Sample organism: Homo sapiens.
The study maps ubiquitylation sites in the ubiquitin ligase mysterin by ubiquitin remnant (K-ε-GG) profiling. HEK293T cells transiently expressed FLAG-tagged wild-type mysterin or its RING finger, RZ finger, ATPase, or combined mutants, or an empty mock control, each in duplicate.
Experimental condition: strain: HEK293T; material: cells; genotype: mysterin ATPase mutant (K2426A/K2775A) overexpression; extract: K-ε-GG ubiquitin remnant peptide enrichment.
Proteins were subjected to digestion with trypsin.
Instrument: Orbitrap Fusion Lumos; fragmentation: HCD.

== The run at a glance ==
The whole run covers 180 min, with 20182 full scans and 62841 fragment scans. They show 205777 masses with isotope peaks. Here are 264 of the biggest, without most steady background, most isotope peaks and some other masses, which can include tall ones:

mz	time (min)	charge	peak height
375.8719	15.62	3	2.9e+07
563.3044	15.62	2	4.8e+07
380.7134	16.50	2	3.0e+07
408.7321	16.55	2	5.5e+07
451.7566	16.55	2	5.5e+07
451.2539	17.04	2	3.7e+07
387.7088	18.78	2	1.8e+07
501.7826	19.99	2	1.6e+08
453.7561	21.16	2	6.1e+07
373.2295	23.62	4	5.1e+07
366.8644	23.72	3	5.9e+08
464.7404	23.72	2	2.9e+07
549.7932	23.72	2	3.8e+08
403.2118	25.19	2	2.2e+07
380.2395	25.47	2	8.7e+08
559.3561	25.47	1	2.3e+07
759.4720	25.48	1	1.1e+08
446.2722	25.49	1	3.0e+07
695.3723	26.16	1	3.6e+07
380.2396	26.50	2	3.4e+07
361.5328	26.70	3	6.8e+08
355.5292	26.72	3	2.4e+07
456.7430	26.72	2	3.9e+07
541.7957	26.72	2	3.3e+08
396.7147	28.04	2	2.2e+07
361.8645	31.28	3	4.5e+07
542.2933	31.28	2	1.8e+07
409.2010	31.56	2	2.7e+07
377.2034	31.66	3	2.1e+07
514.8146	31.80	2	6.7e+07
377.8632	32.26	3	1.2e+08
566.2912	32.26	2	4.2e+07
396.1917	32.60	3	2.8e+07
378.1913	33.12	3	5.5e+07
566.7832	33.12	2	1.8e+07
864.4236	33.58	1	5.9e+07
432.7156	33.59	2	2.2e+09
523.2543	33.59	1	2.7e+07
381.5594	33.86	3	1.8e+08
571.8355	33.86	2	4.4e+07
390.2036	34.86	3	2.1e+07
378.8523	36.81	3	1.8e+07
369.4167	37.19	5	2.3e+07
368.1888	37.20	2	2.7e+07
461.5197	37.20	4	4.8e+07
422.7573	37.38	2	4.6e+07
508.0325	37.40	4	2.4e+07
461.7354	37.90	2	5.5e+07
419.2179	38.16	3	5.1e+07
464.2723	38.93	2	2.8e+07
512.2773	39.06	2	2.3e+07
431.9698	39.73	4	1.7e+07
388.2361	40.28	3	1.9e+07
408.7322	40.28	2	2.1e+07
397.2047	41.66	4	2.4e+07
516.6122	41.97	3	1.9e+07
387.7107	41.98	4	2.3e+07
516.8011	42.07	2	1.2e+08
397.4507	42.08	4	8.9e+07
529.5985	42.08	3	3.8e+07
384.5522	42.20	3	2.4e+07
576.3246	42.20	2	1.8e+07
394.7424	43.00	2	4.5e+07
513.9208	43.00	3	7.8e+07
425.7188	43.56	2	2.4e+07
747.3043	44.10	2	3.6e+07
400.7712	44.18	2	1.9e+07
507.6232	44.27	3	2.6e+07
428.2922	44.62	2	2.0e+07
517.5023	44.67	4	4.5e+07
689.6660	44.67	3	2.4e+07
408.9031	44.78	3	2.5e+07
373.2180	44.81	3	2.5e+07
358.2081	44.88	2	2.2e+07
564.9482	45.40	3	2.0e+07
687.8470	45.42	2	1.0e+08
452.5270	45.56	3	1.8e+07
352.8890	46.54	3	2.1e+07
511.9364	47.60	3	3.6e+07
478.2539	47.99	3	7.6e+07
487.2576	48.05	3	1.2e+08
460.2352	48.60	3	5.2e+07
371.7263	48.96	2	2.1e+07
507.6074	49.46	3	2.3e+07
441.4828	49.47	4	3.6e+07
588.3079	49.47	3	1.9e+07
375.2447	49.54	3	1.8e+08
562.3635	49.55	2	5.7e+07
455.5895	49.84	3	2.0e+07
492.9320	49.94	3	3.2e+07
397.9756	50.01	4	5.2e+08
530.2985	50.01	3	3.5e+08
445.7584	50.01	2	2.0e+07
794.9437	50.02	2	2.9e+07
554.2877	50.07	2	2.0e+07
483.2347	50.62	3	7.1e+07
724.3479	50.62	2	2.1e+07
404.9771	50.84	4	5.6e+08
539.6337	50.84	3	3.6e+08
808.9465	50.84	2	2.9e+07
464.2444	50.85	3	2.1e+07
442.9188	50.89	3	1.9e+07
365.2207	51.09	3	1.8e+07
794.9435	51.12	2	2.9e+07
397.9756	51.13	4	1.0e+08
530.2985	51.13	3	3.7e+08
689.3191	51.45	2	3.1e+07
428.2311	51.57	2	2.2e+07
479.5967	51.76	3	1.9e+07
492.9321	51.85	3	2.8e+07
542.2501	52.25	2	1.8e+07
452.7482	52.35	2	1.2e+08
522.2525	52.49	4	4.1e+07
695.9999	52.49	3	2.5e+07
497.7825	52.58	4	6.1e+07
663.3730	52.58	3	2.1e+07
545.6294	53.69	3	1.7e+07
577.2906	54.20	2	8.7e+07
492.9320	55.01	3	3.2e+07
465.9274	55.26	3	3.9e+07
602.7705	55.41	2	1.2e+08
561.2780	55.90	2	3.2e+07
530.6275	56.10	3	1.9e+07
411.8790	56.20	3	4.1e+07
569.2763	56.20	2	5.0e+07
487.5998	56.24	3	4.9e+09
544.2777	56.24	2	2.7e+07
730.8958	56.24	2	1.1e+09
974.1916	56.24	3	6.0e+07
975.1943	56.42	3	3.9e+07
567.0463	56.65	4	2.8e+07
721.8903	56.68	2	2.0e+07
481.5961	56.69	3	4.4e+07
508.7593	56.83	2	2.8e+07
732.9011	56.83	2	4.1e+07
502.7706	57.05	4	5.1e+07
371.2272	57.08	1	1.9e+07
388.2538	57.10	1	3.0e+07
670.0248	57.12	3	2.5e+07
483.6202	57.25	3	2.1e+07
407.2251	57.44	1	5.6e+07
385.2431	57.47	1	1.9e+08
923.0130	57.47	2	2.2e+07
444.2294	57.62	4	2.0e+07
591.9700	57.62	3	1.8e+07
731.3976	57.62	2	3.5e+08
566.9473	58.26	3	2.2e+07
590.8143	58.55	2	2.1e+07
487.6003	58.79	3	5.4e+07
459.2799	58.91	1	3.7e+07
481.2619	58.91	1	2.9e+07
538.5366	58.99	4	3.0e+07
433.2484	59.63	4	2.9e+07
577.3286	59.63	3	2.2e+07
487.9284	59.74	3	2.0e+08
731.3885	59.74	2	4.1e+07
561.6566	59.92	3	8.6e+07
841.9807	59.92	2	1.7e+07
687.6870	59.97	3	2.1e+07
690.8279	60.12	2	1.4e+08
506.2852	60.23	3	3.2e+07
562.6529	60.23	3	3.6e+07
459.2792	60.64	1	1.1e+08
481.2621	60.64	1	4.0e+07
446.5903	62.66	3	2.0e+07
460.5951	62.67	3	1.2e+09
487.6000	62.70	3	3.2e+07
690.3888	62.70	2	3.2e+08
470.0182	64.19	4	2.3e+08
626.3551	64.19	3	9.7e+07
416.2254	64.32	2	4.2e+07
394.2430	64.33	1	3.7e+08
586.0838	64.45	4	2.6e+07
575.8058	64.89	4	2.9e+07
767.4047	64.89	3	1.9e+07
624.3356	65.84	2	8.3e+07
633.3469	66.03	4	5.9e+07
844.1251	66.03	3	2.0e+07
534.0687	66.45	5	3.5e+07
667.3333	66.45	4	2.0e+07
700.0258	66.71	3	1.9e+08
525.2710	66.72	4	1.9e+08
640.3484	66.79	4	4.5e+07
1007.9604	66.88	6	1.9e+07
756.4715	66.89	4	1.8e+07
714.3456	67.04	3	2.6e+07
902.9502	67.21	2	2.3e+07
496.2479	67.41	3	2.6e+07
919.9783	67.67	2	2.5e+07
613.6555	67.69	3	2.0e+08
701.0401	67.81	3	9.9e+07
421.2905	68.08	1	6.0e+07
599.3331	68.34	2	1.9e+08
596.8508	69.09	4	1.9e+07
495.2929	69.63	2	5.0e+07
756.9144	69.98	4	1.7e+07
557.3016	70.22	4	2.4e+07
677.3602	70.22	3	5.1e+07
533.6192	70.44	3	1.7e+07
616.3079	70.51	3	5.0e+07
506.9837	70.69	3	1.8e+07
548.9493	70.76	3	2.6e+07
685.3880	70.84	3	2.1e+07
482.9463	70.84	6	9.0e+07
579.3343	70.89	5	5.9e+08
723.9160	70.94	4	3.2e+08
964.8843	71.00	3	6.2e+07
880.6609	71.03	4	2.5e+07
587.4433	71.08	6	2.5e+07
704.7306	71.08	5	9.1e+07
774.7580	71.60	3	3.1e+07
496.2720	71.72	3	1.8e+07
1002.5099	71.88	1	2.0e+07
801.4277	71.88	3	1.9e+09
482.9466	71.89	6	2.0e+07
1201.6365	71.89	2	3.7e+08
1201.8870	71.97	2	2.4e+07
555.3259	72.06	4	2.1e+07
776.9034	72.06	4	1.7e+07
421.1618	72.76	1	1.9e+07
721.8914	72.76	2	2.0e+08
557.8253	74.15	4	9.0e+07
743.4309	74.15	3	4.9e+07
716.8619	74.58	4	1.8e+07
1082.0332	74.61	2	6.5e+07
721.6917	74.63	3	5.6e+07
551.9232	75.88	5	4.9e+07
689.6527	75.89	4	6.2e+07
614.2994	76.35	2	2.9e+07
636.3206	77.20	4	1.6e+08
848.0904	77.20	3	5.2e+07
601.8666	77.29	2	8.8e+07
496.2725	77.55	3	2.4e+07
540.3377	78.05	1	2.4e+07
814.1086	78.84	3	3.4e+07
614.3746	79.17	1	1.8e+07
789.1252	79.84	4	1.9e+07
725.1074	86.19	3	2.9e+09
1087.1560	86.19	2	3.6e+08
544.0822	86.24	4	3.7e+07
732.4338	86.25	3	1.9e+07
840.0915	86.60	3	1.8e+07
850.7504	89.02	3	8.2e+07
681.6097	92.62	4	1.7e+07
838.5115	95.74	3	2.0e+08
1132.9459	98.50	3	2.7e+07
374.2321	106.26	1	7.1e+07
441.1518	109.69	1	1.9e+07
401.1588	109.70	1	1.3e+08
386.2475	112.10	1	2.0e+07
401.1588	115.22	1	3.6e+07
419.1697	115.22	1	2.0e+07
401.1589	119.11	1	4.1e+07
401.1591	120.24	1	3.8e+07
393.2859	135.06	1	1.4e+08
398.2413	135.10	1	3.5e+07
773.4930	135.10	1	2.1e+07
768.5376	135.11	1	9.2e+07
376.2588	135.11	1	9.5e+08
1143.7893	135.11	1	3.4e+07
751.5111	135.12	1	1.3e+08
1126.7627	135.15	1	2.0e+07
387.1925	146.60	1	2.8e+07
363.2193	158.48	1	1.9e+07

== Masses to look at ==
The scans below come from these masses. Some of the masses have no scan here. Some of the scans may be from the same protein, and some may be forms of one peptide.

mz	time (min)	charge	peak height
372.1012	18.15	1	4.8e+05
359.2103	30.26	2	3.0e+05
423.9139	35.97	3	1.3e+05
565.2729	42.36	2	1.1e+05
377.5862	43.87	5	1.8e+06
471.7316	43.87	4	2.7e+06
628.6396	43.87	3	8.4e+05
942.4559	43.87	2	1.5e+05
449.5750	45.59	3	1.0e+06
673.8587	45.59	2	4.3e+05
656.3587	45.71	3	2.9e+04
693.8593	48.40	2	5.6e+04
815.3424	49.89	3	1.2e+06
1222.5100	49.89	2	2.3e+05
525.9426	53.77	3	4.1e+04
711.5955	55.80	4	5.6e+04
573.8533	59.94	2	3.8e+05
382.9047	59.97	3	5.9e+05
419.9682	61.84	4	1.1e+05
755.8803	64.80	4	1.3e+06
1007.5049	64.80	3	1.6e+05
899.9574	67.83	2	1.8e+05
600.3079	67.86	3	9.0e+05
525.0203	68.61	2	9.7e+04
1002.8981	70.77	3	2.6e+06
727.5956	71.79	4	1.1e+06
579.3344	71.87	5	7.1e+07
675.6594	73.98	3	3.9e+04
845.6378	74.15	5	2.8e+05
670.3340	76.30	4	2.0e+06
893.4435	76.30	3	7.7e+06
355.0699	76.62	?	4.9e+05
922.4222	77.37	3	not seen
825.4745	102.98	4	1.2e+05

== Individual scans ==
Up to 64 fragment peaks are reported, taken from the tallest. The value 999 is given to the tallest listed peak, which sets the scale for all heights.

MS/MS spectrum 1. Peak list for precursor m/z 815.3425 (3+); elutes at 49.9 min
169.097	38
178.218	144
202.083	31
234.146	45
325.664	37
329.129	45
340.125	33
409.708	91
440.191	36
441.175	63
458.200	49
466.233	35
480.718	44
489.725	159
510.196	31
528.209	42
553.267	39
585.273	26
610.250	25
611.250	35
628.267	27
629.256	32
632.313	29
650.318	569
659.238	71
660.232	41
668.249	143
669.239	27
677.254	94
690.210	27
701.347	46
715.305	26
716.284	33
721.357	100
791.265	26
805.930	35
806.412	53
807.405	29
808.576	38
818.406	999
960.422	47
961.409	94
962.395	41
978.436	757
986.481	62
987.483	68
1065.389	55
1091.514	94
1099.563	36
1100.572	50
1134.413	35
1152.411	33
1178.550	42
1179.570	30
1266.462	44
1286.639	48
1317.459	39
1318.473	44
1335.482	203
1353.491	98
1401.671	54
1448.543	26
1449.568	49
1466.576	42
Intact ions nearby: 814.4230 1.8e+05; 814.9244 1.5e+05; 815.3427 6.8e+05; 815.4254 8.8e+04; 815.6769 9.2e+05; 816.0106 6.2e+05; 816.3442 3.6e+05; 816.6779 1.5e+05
Assignment: GGAGNTSTSC(cam)GDSNSIC(cam)PAPSTMSK
Reliability: confident
Competing matches: none found
Peak assignments:
169.097	38	int(PA)
178.218	144	?
202.083	31	int(SN)
234.146	45	y2
325.664	37	y6²⁺
329.129	45	int(C(cam)PA)
340.125	33	b5-NH3
409.708	91	y8²⁺
440.191	36	b6-H2O
441.175	63	b6-NH3
458.200	49	b6
466.233	35	y4
480.718	44	y9-H2O²⁺
489.725	159	y9²⁺
510.196	31	?
528.209	42	b7-NH3
553.267	39	y5
585.273	26	int(PAPSTM)
610.250	25	?
611.250	35	?
628.267	27	b8-H2O
629.256	32	b8-NH3
632.313	29	y6-H2O
650.318	569	y6
659.238	71	?
660.232	41	?
668.249	143	?
669.239	27	?
677.254	94	?
690.210	27	?
701.347	46	?
715.305	26	b9-H2O
716.284	33	b9-NH3
721.357	100	y7
791.265	26	?
805.930	35	?
806.412	53	?
807.405	29	?
808.576	38	?
818.406	999	y8
960.422	47	y9-H2O
961.409	94	y9-NH3
962.395	41	?
978.436	757	y9
986.481	62	?
987.483	68	?
1065.389	55	b12
1091.514	94	y10
1099.563	36	?
1100.572	50	?
1134.413	35	b13-H2O
1152.411	33	b13
1178.550	42	y11
1179.570	30	?
1266.462	44	b14
1286.639	48	?
1317.459	39	?
1318.473	44	?
1335.482	203	b15-H2O
1353.491	98	b15
1401.671	54	?
1448.543	26	b16-H2O
1449.568	49	b16-NH3
1466.576	42	b16

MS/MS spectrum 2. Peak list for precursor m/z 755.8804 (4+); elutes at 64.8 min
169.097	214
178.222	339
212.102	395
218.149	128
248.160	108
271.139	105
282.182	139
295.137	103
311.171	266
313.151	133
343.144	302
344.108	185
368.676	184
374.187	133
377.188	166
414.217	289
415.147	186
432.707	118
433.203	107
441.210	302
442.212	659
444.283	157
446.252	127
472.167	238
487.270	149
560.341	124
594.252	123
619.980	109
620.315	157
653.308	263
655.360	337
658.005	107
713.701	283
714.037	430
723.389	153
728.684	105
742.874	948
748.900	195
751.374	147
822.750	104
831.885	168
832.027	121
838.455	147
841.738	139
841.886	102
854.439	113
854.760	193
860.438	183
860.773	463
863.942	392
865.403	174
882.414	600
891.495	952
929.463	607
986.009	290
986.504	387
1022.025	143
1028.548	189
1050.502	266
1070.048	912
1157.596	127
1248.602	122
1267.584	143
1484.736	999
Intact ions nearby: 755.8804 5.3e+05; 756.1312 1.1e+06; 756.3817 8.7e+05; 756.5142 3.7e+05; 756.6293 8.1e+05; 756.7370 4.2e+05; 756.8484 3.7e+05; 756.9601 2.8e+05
Assignment: MPNVPNTQPAIMK(gg)PTEEHPAYTQIAK
Reliability: confident
Competing matches: none found
Peak assignments:
169.097	214	int(PA)
178.222	339	?
212.102	395	int(PN)
218.149	128	y2
248.160	108	?
271.139	105	?
282.182	139	int(PAI)
295.137	103	?
311.171	266	int(PNV)
313.151	133	int(PNT)
343.144	302	b3
344.108	185	?
368.676	184	?
374.187	133	int(MK(gg))
377.188	166	?
414.217	289	a4
415.147	186	?
432.707	118	?
433.203	107	?
441.210	302	int(PNTQ)
442.212	659	b4
444.283	157	?
446.252	127	y8²⁺
472.167	238	?
487.270	149	int(IMK(gg))
560.341	124	y5
594.252	123	int(PTEEH)
619.980	109	y15³⁺
620.315	157	y15³⁺ isotope
653.308	263	b6
655.360	337	int(PAIMK(gg))
658.005	107	?
713.701	283	y18³⁺
714.037	430	y18³⁺ isotope
723.389	153	?
728.684	105	?
742.874	948	y13²⁺
748.900	195	?
751.374	147	parent-H2O⁴⁺
822.750	104	?
831.885	168	?
832.027	121	?
838.455	147	?
841.738	139	?
841.886	102	?
854.439	113	?
854.760	193	?
860.438	183	y22³⁺
860.773	463	y22³⁺ isotope
863.942	392	y14²⁺
865.403	174	?
882.414	600	b8
891.495	952	y8
929.463	607	y15²⁺
986.009	290	y16²⁺
986.504	387	y16²⁺ isotope
1022.025	143	?
1028.548	189	y9
1050.502	266	b10
1070.048	912	y18²⁺
1157.596	127	y10
1248.602	122	?
1267.584	143	?
1484.736	999	y13

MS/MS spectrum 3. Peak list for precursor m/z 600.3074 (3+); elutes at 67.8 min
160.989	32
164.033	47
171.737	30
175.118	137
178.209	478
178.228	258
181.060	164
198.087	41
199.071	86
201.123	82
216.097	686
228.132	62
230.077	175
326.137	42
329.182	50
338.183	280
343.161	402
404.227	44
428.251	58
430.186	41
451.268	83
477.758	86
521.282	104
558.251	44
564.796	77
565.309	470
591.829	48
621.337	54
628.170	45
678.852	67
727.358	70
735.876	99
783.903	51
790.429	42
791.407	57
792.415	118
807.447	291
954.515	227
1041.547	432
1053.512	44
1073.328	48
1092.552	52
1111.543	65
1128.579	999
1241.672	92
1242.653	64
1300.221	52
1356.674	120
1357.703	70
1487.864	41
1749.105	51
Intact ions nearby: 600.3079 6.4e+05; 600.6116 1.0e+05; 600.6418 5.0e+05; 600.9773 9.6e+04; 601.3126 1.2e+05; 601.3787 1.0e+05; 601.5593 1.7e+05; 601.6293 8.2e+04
Assignment: SQLNDISSFK(gg)NIYR
Reliability: confident
Competing matches: none found
Peak assignments:
160.989	32	?
164.033	47	?
171.737	30	?
175.118	137	y1
178.209	478	?
178.228	258	?
181.060	164	?
198.087	41	b2-H2O
199.071	86	b2-NH3
201.123	82	int(IS)
216.097	686	b2
228.132	62	int(LN)
230.077	175	int(ND)
326.137	42	?
329.182	50	b3
338.183	280	y2
343.161	402	int(LND)
404.227	44	y5²⁺
428.251	58	?
430.186	41	?
451.268	83	y3
477.758	86	y6²⁺
521.282	104	y7²⁺
558.251	44	b5
564.796	77	y8²⁺
565.309	470	y4
591.829	48	?
621.337	54	y9²⁺
628.170	45	?
678.852	67	y10²⁺
727.358	70	y11-NH3²⁺
735.876	99	y11²⁺
783.903	51	y12-NH3²⁺
790.429	42	y5-NH3
791.407	57	?
792.415	118	y12²⁺
807.447	291	y5
954.515	227	y6
1041.547	432	y7
1053.512	44	?
1073.328	48	?
1092.552	52	?
1111.543	65	y8-NH3
1128.579	999	y8
1241.672	92	y9
1242.653	64	?
1300.221	52	?
1356.674	120	y10
1357.703	70	?
1487.864	41	?
1749.105	51	?

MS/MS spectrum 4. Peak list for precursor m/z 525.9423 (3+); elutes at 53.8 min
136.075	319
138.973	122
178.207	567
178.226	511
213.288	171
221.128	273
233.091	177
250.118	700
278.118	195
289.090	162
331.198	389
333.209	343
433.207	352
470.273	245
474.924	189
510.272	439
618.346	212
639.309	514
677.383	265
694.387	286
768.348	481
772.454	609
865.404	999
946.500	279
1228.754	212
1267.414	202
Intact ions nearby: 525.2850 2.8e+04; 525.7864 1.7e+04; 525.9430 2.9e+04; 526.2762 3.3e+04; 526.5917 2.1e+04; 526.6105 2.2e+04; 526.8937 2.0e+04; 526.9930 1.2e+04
Assignment: QIK(gg)NLPEETFSR
Reliability: fairly confident
Competing matches: none found
Peak assignments:
136.075	319	?
138.973	122	?
178.207	567	?
178.226	511	?
213.288	171	?
221.128	273	?
233.091	177	?
250.118	700	?
278.118	195	?
289.090	162	?
331.198	389	?
333.209	343	?
433.207	352	y7²⁺
470.273	245	int(IK(gg)N)
474.924	189	?
510.272	439	y4
618.346	212	?
639.309	514	y5
677.383	265	?
694.387	286	b5-NH3
768.348	481	y6
772.454	609	?
865.404	999	y7
946.500	279	?
1228.754	212	?
1267.414	202	?

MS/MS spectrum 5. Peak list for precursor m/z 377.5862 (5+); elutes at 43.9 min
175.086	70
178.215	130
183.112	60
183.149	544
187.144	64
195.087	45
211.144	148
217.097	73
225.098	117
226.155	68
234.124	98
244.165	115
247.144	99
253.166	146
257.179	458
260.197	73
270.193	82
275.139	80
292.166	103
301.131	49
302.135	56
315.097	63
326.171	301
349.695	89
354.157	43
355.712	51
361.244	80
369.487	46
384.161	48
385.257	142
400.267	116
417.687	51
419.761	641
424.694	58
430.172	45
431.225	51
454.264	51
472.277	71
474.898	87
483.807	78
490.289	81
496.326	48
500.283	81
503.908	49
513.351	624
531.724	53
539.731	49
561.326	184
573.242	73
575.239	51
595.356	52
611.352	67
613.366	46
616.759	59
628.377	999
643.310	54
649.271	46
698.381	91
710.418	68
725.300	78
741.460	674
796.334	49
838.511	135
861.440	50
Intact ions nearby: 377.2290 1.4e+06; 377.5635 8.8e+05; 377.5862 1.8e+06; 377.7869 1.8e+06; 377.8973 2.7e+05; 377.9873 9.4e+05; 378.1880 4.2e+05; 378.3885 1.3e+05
Assignment: LNFSHGTHEYHAETIK
Reliability: fairly confident
Competing matches: none found
Peak assignments:
175.086	70	?
178.215	130	?
183.112	60	?
183.149	544	?
187.144	64	?
195.087	45	?
211.144	148	?
217.097	73	?
225.098	117	?
226.155	68	?
234.124	98	?
244.165	115	?
247.144	99	?
253.166	146	?
257.179	458	?
260.197	73	y2
270.193	82	?
275.139	80	?
292.166	103	?
301.131	49	?
302.135	56	?
315.097	63	?
326.171	301	?
349.695	89	y6²⁺
354.157	43	?
355.712	51	?
361.244	80	y3
369.487	46	?
384.161	48	?
385.257	142	?
400.267	116	?
417.687	51	?
419.761	641	?
424.694	58	?
430.172	45	?
431.225	51	y7²⁺
454.264	51	?
472.277	71	y4-H2O
474.898	87	y12³⁺
483.807	78	?
490.289	81	y4
496.326	48	?
500.283	81	?
503.908	49	y13³⁺
513.351	624	?
531.724	53	?
539.731	49	?
561.326	184	y5
573.242	73	?
575.239	51	?
595.356	52	?
611.352	67	?
613.366	46	?
616.759	59	?
628.377	999	?
643.310	54	y11²⁺
649.271	46	?
698.381	91	y6
710.418	68	?
725.300	78	?
741.460	674	?
796.334	49	?
838.511	135	?
861.440	50	y7

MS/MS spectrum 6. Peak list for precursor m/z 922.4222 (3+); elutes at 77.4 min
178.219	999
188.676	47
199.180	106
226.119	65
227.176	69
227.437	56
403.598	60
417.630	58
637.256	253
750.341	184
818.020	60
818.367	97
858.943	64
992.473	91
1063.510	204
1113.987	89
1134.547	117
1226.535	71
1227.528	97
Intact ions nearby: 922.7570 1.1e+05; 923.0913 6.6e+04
Assignment: LLSPQMSGEEEDSDLAAK(gg)LGMC(cam)NR
Reliability: fairly confident
Competing matches: none found
Peak assignments:
178.219	999	?
188.676	47	?
199.180	106	a2
226.119	65	int(PQ)
227.176	69	b2
227.437	56	?
403.598	60	?
417.630	58	?
637.256	253	y5
750.341	184	y6
818.020	60	y21³⁺
818.367	97	?
858.943	64	?
992.473	91	y7
1063.510	204	y8
1113.987	89	y19²⁺
1134.547	117	y9
1226.535	71	y21²⁺
1227.528	97	?

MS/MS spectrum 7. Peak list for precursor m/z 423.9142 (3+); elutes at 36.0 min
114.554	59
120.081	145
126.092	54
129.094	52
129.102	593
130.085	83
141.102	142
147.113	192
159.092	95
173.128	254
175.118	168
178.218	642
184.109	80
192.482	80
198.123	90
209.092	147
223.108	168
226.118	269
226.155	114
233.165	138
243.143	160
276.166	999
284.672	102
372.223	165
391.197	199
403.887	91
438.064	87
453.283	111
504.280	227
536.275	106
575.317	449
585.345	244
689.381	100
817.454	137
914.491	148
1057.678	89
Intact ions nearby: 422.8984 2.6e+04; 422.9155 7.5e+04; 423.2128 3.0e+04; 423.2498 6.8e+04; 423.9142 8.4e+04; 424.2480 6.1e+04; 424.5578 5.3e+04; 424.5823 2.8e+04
Assignment: NKPLK(gg)ALDTR
Reliability: confident
Competing matches: none found
Peak assignments:
114.554	59	?
120.081	145	?
126.092	54	?
129.094	52	?
129.102	593	?
130.085	83	?
141.102	142	?
147.113	192	?
159.092	95	?
173.128	254	?
175.118	168	y1
178.218	642	?
184.109	80	?
192.482	80	?
198.123	90	?
209.092	147	?
223.108	168	?
226.118	269	b2-NH3
226.155	114	?
233.165	138	?
243.143	160	b2
276.166	999	y2
284.672	102	?
372.223	165	?
391.197	199	y3
403.887	91	?
438.064	87	?
453.283	111	b4
504.280	227	y4
536.275	106	?
575.317	449	y5
585.345	244	?
689.381	100	?
817.454	137	y6
914.491	148	?
1057.678	89	?

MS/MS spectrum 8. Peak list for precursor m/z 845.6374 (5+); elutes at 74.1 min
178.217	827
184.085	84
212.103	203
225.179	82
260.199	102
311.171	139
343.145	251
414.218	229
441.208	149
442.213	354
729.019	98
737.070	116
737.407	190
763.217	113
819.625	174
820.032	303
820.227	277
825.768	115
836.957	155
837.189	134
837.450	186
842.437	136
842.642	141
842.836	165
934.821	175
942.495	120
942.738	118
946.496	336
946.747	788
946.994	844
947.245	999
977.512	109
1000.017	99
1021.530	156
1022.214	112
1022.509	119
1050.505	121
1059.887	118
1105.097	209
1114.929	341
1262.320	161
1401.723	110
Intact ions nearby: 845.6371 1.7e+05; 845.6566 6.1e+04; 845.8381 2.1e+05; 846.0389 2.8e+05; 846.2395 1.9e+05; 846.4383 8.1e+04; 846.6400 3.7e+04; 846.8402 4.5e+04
Against scan 2, this peptide measures about 1203.66 Da heavier. Recurring here: that scan's b3, b4 and b10. Shifted by that mass, divided by the ion's charge: that scan's y18³⁺ to 1114.929 (y29³⁺ here).
Assignment: MPNVPNTQPAIMKPTEEHPAYTQIAK(gg)EHALAQAELLK
Reliability: leaning
Competing matches: MPNVPNTQPAIMKPTEEHPAYTQIAKEHALAQAELLK(gg) - doubtful
Peak assignments for the leading candidate:
178.217	827	?
184.085	84	?
212.103	203	?
225.179	82	?
260.199	102	y2
311.171	139	int(PNV)
343.145	251	b3
414.218	229	a4
441.208	149	int(PNTQ)
442.213	354	b4
729.019	98	?
737.070	116	y19³⁺
737.407	190	y19³⁺ isotope
763.217	113	?
819.625	174	?
820.032	303	?
820.227	277	?
825.768	115	y21³⁺
836.957	155	?
837.189	134	?
837.450	186	?
842.437	136	?
842.642	141	?
842.836	165	?
934.821	175	y24³⁺
942.495	120	?
942.738	118	?
946.496	336	?
946.747	788	?
946.994	844	?
947.245	999	?
977.512	109	y25³⁺
1000.017	99	?
1021.530	156	?
1022.214	112	?
1022.509	119	a10
1050.505	121	b10
1059.887	118	?
1105.097	209	y19²⁺
1114.929	341	y29³⁺
1262.320	161	?
1401.723	110	y24²⁺

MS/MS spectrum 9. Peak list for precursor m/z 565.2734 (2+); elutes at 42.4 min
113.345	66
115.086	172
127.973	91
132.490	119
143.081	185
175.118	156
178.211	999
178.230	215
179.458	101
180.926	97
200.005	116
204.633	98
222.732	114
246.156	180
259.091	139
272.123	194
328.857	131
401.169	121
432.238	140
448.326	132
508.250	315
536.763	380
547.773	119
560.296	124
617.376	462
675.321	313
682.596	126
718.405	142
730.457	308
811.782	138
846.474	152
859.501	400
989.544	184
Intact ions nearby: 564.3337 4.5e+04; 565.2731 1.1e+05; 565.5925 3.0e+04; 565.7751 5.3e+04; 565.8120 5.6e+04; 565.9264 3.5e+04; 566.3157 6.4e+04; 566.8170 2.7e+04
Assignment: (pyro)-QTK(gg)DQWAR
Reliability: fairly confident
Competing matches: none found
Peak assignments:
113.345	66	?
115.086	172	?
127.973	91	?
132.490	119	?
143.081	185	?
175.118	156	y1
178.211	999	?
178.230	215	?
179.458	101	?
180.926	97	?
200.005	116	?
204.633	98	?
222.732	114	?
246.156	180	y2
259.091	139	?
272.123	194	?
328.857	131	?
401.169	121	?
432.238	140	y3
448.326	132	?
508.250	315	?
536.763	380	?
547.773	119	?
560.296	124	y4
617.376	462	?
675.321	313	y5
682.596	126	?
718.405	142	?
730.457	308	?
811.782	138	?
846.474	152	?
859.501	400	?
989.544	184	?

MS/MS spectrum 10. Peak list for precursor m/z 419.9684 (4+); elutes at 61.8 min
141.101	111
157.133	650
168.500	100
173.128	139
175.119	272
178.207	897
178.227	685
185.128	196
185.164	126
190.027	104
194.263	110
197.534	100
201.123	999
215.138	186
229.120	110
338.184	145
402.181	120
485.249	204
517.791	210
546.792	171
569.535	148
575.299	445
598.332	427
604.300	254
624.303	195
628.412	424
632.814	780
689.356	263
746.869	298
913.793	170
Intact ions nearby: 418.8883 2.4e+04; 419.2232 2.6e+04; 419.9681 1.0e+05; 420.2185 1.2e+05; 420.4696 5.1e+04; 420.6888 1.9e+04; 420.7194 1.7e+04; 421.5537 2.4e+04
Assignment: ALDLDDRWQFK(gg)R
Reliability: confident
Competing matches: none found
Peak assignments:
141.101	111	?
157.133	650	a2
168.500	100	?
173.128	139	?
175.119	272	y1
178.207	897	?
178.227	685	?
185.128	196	b2
185.164	126	?
190.027	104	?
194.263	110	?
197.534	100	?
201.123	999	?
215.138	186	?
229.120	110	?
338.184	145	y4-NH3²⁺
402.181	120	?
485.249	204	?
517.791	210	y6²⁺
546.792	171	?
569.535	148	?
575.299	445	y7²⁺
598.332	427	?
604.300	254	?
624.303	195	y8-NH3²⁺
628.412	424	?
632.814	780	y8²⁺
689.356	263	y9²⁺
746.869	298	y10²⁺
913.793	170	?

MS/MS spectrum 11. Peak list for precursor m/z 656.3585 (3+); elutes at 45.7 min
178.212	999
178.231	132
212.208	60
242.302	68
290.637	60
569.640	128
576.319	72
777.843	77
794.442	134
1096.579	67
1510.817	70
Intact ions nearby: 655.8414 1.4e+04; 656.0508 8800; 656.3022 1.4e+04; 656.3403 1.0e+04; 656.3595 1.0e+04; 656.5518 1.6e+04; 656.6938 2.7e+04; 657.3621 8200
Assignment: LEHSLYKPQK(gg)GLFHR
Reliability: tentative
Competing matches: LEHSLYK(gg)PQKGLFHR - doubtful
Peak assignments for the leading candidate:
178.212	999	?
178.231	132	?
212.208	60	?
242.302	68	?
290.637	60	?
569.640	128	?
576.319	72	?
777.843	77	?
794.442	134	y12²⁺
1096.579	67	b9
1510.817	70	?

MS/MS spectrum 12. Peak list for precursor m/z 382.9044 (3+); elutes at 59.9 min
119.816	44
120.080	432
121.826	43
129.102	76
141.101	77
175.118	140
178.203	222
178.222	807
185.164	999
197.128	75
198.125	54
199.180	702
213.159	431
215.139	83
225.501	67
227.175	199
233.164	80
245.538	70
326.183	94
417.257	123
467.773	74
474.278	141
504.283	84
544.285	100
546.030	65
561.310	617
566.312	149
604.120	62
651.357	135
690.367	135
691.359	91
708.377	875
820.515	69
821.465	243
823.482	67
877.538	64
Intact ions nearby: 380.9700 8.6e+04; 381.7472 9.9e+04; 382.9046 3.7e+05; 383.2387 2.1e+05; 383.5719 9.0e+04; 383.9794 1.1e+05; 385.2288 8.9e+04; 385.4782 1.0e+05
Assignment: LVLLFSGK(gg)R
Reliability: confident
Competing matches: none found
Peak assignments:
119.816	44	?
120.080	432	imm F
121.826	43	?
129.102	76	?
141.101	77	?
175.118	140	y1
178.203	222	?
178.222	807	?
185.164	999	a2
197.128	75	?
198.125	54	?
199.180	702	int(LL-CO)
213.159	431	b2
215.139	83	?
225.501	67	?
227.175	199	int(LL)
233.164	80	?
245.538	70	?
326.183	94	?
417.257	123	y2
467.773	74	y7²⁺
474.278	141	y3
504.283	84	?
544.285	100	y4-NH3
546.030	65	?
561.310	617	y4
566.312	149	?
604.120	62	?
651.357	135	?
690.367	135	y5-H2O
691.359	91	y5-NH3
708.377	875	y5
820.515	69	?
821.465	243	y6
823.482	67	?
877.538	64	?

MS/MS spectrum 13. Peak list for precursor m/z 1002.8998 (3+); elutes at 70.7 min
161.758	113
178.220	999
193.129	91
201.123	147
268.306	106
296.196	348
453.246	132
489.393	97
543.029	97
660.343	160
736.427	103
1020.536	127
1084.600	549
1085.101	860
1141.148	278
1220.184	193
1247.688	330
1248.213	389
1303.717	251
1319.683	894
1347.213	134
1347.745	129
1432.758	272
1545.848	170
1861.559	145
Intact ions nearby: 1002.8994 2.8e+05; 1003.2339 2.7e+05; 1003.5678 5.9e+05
Assignment: VTIAQGGVLPNIQAVLLPK(gg)K(gg)TESHHK
Reliability: doubtful
Competing matches: none found
Peak assignments:
161.758	113	?
178.220	999	?
193.129	91	?
201.123	147	b2
268.306	106	?
296.196	348	b3-H2O
453.246	132	int(PNIQ)
489.393	97	?
543.029	97	?
660.343	160	y9²⁺
736.427	103	?
1020.536	127	?
1084.600	549	y17²⁺
1085.101	860	y17²⁺ isotope
1141.148	278	y18²⁺
1220.184	193	?
1247.688	330	y21²⁺
1248.213	389	?
1303.717	251	?
1319.683	894	y9
1347.213	134	?
1347.745	129	?
1432.758	272	y10
1545.848	170	y11
1861.559	145	?

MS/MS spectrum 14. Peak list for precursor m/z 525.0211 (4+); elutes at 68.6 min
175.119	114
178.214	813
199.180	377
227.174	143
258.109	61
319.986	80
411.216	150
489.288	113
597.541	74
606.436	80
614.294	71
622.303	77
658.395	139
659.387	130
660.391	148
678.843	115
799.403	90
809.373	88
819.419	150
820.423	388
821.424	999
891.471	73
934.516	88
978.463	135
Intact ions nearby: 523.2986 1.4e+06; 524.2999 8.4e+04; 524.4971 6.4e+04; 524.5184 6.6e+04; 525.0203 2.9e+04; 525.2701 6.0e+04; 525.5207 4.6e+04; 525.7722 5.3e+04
Assignment: ADALQGALEQAHMTLK(gg)ER with an M+1 precursor
Reliability: fairly confident
Competing matches: none found
Peak assignments:
175.119	114	y1
178.214	813	?
199.180	377	?
227.174	143	?
258.109	61	b3
319.986	80	?
411.216	150	?
489.288	113	?
597.541	74	?
606.436	80	?
614.294	71	?
622.303	77	?
658.395	139	?
659.387	130	y4
660.391	148	y4 isotope
678.843	115	y10²⁺
799.403	90	y13²⁺
809.373	88	?
819.419	150	?
820.423	388	?
821.424	999	?
891.471	73	y6
934.516	88	?
978.463	135	?

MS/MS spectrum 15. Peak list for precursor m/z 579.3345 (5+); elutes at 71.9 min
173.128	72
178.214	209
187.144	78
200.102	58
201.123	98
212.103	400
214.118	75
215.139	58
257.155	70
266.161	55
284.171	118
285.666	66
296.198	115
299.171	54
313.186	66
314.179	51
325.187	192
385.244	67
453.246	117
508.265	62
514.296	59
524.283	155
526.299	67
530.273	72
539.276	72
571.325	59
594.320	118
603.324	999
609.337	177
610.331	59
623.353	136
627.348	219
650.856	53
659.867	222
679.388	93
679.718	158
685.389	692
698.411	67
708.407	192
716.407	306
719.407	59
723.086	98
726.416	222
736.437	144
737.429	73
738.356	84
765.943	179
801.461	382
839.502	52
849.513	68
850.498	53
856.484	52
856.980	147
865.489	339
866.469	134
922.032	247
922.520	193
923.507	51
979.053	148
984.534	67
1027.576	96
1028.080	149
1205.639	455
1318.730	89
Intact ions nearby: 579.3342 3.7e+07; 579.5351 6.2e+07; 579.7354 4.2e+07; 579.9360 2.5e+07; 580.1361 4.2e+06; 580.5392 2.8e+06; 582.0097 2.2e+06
Assignment: VTIAQGGVLPNIQAVLLPK(gg)KTESHHK
Reliability: leaning
Competing matches: VTIAQGGVLPNIQAVLLPKK(gg)TESHHK - doubtful
Peak assignments for the leading candidate:
173.128	72	a2
178.214	209	?
187.144	78	int(TI-CO)
200.102	58	int(AQ)
201.123	98	b2
212.103	400	int(PN)
214.118	75	int(GGV)
215.139	58	int(TI)
257.155	70	?
266.161	55	y2-H2O
284.171	118	y2
285.666	66	?
296.198	115	b3-H2O
299.171	54	int(QAV)
313.186	66	int(IAQ)
314.179	51	?
325.187	192	int(LPN)
385.244	67	b4
453.246	117	int(PNIQ)
508.265	62	y4
514.296	59	?
524.283	155	int(PNIQA)
526.299	67	?
530.273	72	?
539.276	72	?
571.325	59	?
594.320	118	y9-H2O²⁺
603.324	999	y9²⁺
609.337	177	b7-H2O
610.331	59	?
623.353	136	int(PNIQAV)
627.348	219	b7
650.856	53	y10-H2O²⁺
659.867	222	y10²⁺
679.388	93	?
679.718	158	?
685.389	692	y17³⁺
698.411	67	?
708.407	192	b8-H2O
716.407	306	y11²⁺
719.407	59	?
723.086	98	y18³⁺
726.416	222	b8
736.437	144	?
737.429	73	?
738.356	84	y6
765.943	179	y12²⁺
801.461	382	y13²⁺
839.502	52	b9
849.513	68	?
850.498	53	?
856.484	52	y14-H2O²⁺
856.980	147	y14-NH3²⁺
865.489	339	y14²⁺
866.469	134	?
922.032	247	y15²⁺
922.520	193	?
923.507	51	?
979.053	148	y16²⁺
984.534	67	?
1027.576	96	y17²⁺
1028.080	149	y17²⁺ isotope
1205.639	455	y9
1318.730	89	y10

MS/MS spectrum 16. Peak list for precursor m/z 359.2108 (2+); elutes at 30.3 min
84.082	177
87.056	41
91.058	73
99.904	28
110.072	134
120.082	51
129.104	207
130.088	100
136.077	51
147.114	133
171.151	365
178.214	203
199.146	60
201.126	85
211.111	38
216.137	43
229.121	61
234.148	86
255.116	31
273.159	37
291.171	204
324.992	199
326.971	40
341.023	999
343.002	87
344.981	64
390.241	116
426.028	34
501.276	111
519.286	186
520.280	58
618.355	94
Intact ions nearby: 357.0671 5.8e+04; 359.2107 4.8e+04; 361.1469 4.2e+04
Assignment: VVEVGSK
Reliability: confident
Competing matches: none found
Peak assignments:
84.082	177	imm K-NH3
87.056	41	?
91.058	73	?
99.904	28	?
110.072	134	?
120.082	51	?
129.104	207	y1-H2O
130.088	100	y1-NH3
136.077	51	?
147.114	133	y1
171.151	365	a2
178.214	203	?
199.146	60	b2
201.126	85	?
211.111	38	?
216.137	43	y2-H2O
229.121	61	?
234.148	86	y2
255.116	31	?
273.159	37	y3-H2O
291.171	204	y3
324.992	199	?
326.971	40	?
341.023	999	?
343.002	87	?
344.981	64	?
390.241	116	y4
426.028	34	?
501.276	111	y5-H2O
519.286	186	y5
520.280	58	?
618.355	94	y6

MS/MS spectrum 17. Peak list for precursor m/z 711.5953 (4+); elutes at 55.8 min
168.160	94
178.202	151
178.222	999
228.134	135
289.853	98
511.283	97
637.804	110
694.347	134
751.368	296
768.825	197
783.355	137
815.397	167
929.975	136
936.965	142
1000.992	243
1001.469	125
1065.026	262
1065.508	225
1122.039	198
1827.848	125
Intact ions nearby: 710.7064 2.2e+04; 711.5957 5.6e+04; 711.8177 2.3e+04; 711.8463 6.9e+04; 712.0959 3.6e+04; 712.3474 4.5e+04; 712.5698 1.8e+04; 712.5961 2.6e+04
Assignment: VQENMIQEK(gg)QNLGQEREEEEIR
Reliability: fairly confident
Competing matches: none found
Peak assignments:
168.160	94	?
178.202	151	?
178.222	999	?
228.134	135	b2
289.853	98	?
511.283	97	?
637.804	110	y10²⁺
694.347	134	y11²⁺
751.368	296	y12²⁺
768.825	197	?
783.355	137	?
815.397	167	y13²⁺
929.975	136	?
936.965	142	?
1000.992	243	y15²⁺
1001.469	125	?
1065.026	262	y16²⁺
1065.508	225	?
1122.039	198	?
1827.848	125	?

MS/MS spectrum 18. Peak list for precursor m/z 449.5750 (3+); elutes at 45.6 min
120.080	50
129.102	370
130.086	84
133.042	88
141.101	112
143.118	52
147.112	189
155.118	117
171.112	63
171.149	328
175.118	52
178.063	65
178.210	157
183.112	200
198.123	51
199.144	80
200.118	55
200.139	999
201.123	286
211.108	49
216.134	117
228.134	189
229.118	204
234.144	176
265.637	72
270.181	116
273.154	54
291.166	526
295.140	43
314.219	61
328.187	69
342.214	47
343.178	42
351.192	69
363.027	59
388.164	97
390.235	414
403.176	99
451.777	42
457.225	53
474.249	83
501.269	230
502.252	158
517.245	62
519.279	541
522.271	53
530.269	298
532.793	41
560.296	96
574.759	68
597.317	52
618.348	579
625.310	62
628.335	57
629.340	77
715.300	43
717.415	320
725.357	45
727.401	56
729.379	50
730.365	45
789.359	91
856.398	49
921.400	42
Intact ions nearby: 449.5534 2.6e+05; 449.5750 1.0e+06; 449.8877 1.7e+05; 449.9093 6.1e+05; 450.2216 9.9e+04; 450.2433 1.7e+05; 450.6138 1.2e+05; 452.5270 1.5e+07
Compared with scan 16, the neutral mass is about 629.30 Da heavier. Shared peaks include scan 16's y1, y2, y3, y4, y5 and y6.
Assignment: NIC(cam)K(gg)VVEVGSK
Reliability: confident
Competing matches: none found
Peak assignments:
120.080	50	?
129.102	370	y1-H2O
130.086	84	y1-NH3
133.042	88	imm C(cam)
141.101	112	?
143.118	52	?
147.112	189	y1
155.118	117	?
171.112	63	?
171.149	328	int(VV-CO)
175.118	52	?
178.063	65	?
178.210	157	?
183.112	200	?
198.123	51	?
199.144	80	int(VV)
200.118	55	?
200.139	999	a2
201.123	286	int(VE-CO)
211.108	49	b2-NH3
216.134	117	y2-H2O
228.134	189	b2
229.118	204	int(VE)
234.144	176	y2
265.637	72	?
270.181	116	?
273.154	54	y3-H2O
291.166	526	y3
295.140	43	?
314.219	61	int(K(gg)V-CO)
328.187	69	int(VVE)
342.214	47	int(K(gg)V)
343.178	42	?
351.192	69	?
363.027	59	?
388.164	97	b3
390.235	414	y4
403.176	99	int(C(cam)K(gg))
451.777	42	?
457.225	53	?
474.249	83	?
501.269	230	y5-H2O
502.252	158	y5-NH3
517.245	62	?
519.279	541	y5
522.271	53	?
530.269	298	?
532.793	41	?
560.296	96	y9²⁺
574.759	68	?
597.317	52	?
618.348	579	y6
625.310	62	?
628.335	57	?
629.340	77	?
715.300	43	?
717.415	320	y7
725.357	45	?
727.401	56	?
729.379	50	b5
730.365	45	?
789.359	91	?
856.398	49	?
921.400	42	?

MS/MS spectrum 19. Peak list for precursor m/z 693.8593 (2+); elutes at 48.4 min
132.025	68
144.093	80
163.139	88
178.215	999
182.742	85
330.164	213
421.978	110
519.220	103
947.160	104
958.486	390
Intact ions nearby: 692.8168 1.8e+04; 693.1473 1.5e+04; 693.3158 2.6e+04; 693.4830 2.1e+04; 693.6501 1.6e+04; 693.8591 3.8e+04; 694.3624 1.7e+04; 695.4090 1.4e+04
Assignment: TDLVPEEDVK(gg)K
Reliability: tentative
Competing matches: none found
Peak assignments:
132.025	68	?
144.093	80	?
163.139	88	?
178.215	999	?
182.742	85	?
330.164	213	b3
421.978	110	?
519.220	103	?
947.160	104	?
958.486	390	y7

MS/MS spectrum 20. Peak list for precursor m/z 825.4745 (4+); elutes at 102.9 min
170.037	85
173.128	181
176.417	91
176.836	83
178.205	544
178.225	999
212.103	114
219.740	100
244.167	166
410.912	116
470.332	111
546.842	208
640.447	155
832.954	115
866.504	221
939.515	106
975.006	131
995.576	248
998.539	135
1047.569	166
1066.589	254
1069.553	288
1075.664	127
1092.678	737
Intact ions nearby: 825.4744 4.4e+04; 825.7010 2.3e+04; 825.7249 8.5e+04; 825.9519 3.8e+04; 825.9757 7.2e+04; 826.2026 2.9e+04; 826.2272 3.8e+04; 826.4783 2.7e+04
Assignment: NDEELNKLLGK(gg)VTIAQGGVLPNIQAVLLPK
Reliability: tentative
Competing matches: NDEELNK(gg)LLGKVTIAQGGVLPNIQAVLLPK - doubtful
Peak assignments for the leading candidate:
170.037	85	?
173.128	181	?
176.417	91	?
176.836	83	?
178.205	544	?
178.225	999	?
212.103	114	?
219.740	100	?
244.167	166	y2
410.912	116	?
470.332	111	y4
546.842	208	y10²⁺
640.447	155	y6
832.954	115	b14-NH3²⁺
866.504	221	?
939.515	106	?
975.006	131	?
995.576	248	?
998.539	135	?
1047.569	166	b19²⁺
1066.589	254	?
1069.553	288	b9
1075.664	127	y10-NH3
1092.678	737	y10

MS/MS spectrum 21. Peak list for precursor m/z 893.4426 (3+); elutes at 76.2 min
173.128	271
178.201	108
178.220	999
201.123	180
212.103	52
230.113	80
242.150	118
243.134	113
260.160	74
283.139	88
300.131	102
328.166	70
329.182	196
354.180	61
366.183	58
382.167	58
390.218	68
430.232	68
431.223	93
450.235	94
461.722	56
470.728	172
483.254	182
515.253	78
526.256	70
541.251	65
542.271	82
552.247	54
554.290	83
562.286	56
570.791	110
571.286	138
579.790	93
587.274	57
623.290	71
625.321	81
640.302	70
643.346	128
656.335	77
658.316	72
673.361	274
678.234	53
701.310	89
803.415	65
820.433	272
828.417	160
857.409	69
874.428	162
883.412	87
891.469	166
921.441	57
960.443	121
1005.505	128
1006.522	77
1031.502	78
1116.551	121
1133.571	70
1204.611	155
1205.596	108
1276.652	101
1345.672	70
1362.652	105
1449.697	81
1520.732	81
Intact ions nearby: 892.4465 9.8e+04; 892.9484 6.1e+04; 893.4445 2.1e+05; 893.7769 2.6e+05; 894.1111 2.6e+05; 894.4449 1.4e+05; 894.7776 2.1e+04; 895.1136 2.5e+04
Assignment: TVQTAAANAASTAASSAAQNAFK(gg)GNQI
Reliability: confident
Competing matches: none found
Peak assignments:
173.128	271	a2
178.201	108	?
178.220	999	?
201.123	180	b2
212.103	52	int(QT-H2O)
230.113	80	int(QT)
242.150	118	y2-H2O
243.134	113	y2-NH3
260.160	74	y2
283.139	88	?
300.131	102	int(GNQ)
328.166	70	?
329.182	196	b3
354.180	61	?
366.183	58	?
382.167	58	?
390.218	68	?
430.232	68	b4
431.223	93	y4
450.235	94	?
461.722	56	?
470.728	172	?
483.254	182	b5-H2O
515.253	78	?
526.256	70	?
541.251	65	?
542.271	82	int(K(gg)GNQ)
552.247	54	?
554.290	83	b6-H2O
562.286	56	?
570.791	110	?
571.286	138	?
579.790	93	?
587.274	57	?
623.290	71	?
625.321	81	b7-H2O
640.302	70	?
643.346	128	b7
656.335	77	y5-NH3
658.316	72	?
673.361	274	y5
678.234	53	?
701.310	89	?
803.415	65	y6-NH3
820.433	272	y6
828.417	160	b9
857.409	69	?
874.428	162	y7-NH3
883.412	87	?
891.469	166	y7
921.441	57	?
960.443	121	?
1005.505	128	y8
1006.522	77	?
1031.502	78	?
1116.551	121	y9-NH3
1133.571	70	y9
1204.611	155	y10
1205.596	108	?
1276.652	101	?
1345.672	70	y12-NH3
1362.652	105	y12
1449.697	81	y13
1520.732	81	y14

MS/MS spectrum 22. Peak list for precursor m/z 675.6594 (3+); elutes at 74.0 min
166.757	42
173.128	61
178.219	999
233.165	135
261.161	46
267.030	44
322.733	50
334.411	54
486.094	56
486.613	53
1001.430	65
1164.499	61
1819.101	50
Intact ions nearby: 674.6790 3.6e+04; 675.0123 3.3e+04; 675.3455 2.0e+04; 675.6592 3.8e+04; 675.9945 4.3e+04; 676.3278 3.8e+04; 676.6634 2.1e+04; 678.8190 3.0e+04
Assignment: FISLASLEYSDYSK(gg)C(cam)K
Reliability: tentative
Competing matches: none found
Peak assignments:
166.757	42	?
173.128	61	?
178.219	999	?
233.165	135	a2
261.161	46	b2
267.030	44	?
322.733	50	?
334.411	54	?
486.094	56	?
486.613	53	?
1001.430	65	y7
1164.499	61	y8
1819.101	50	?

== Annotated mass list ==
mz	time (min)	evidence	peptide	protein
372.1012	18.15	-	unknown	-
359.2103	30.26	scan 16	VVEVGSK	PKM
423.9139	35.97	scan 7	NKPLK(gg)ALDTR	HTT
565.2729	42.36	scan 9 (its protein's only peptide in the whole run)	(pyro)-QTK(gg)DQWAR	UNC50 (rests on one peptide)
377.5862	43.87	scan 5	LNFSHGTHEYHAETIK	PKM
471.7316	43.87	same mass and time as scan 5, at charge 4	LNFSHGTHEYHAETIK	PKM
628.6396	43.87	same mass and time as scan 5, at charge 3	LNFSHGTHEYHAETIK	PKM
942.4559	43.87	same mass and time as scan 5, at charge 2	LNFSHGTHEYHAETIK	PKM
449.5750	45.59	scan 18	NIC(cam)K(gg)VVEVGSK	PKM
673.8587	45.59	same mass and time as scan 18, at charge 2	NIC(cam)K(gg)VVEVGSK	PKM
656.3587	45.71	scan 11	LEHSLYKPQK(gg)GLFHR (only a guess)	ABRAXAS1, if the peptide is right
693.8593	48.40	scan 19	TDLVPEEDVK(gg)K (uncertain)	ZNG1A (or a close relative), if the peptide is right
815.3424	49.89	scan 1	GGAGNTSTSC(cam)GDSNSIC(cam)PAPSTMSK	RPIA
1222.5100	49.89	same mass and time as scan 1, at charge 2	GGAGNTSTSC(cam)GDSNSIC(cam)PAPSTMSK	RPIA
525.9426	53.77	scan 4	QIK(gg)NLPEETFSR	HTT
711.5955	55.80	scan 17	VQENMIQEK(gg)QNLGQEREEEEIR	CEP250
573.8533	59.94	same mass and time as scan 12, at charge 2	LVLLFSGK(gg)R	PMVK
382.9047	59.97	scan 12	LVLLFSGK(gg)R	PMVK
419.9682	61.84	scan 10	ALDLDDRWQFK(gg)R	ABRAXAS1
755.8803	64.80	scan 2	MPNVPNTQPAIMK(gg)PTEEHPAYTQIAK	SCAMP1
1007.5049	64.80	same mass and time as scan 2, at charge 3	MPNVPNTQPAIMK(gg)PTEEHPAYTQIAK	SCAMP1
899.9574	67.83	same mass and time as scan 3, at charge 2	SQLNDISSFK(gg)NIYR	DCUN1D5
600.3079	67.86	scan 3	SQLNDISSFK(gg)NIYR	DCUN1D5
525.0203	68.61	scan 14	ADALQGALEQAHMTLK(gg)ER with an M+1 precursor	CEP250
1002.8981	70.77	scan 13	VTIAQGGVLPNIQAVLLPK(gg)K(gg)TESHHK (only a guess)	H2AC7 (or a close relative), if the peptide is right
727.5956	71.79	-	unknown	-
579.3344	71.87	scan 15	VTIAQGGVLPNIQAVLLPK(gg)KTESHHK (site uncertain)	H2AC7 (or a close relative)
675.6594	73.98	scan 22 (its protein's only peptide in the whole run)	FISLASLEYSDYSK(gg)C(cam)K (uncertain)	EIF2B1, if the peptide is right (rests on one peptide)
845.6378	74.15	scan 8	MPNVPNTQPAIMKPTEEHPAYTQIAK(gg)EHALAQAELLK (site uncertain)	SCAMP1
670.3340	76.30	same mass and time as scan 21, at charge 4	TVQTAAANAASTAASSAAQNAFK(gg)GNQI	SCAMP1
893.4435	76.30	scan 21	TVQTAAANAASTAASSAAQNAFK(gg)GNQI	SCAMP1
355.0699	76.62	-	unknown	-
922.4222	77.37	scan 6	LLSPQMSGEEEDSDLAAK(gg)LGMC(cam)NR	HTT
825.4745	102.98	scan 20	NDEELNKLLGK(gg)VTIAQGGVLPNIQAVLLPK (uncertain)	H2AC7 (or a close relative), if the peptide is right

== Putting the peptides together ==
- Scans 2, 8 and 21: 3 peptides of Secretory carrier-associated membrane protein 1 (SCAMP1, O15126). These scans cover residues 53-89 and 312-338 of its 338 residues.
- Scans 4, 6 and 7: 3 peptides of Huntingtin (HTT, P42858). These scans cover residues 1731-1742, 1868-1891 and 2533-2542 of its 3142 residues.
- Scans 5, 16 and 18: 3 peptides of Pyruvate kinase PKM (PKM, P14618). These scans cover residues 74-89 and 163-173 of its 531 residues.
- Scans 14 and 17: 2 peptides of Centrosome-associated protein CEP250 (CEP250, Q9BV73). These scans cover residues 1840-1857 and 2069-2090 of its 2442 residues.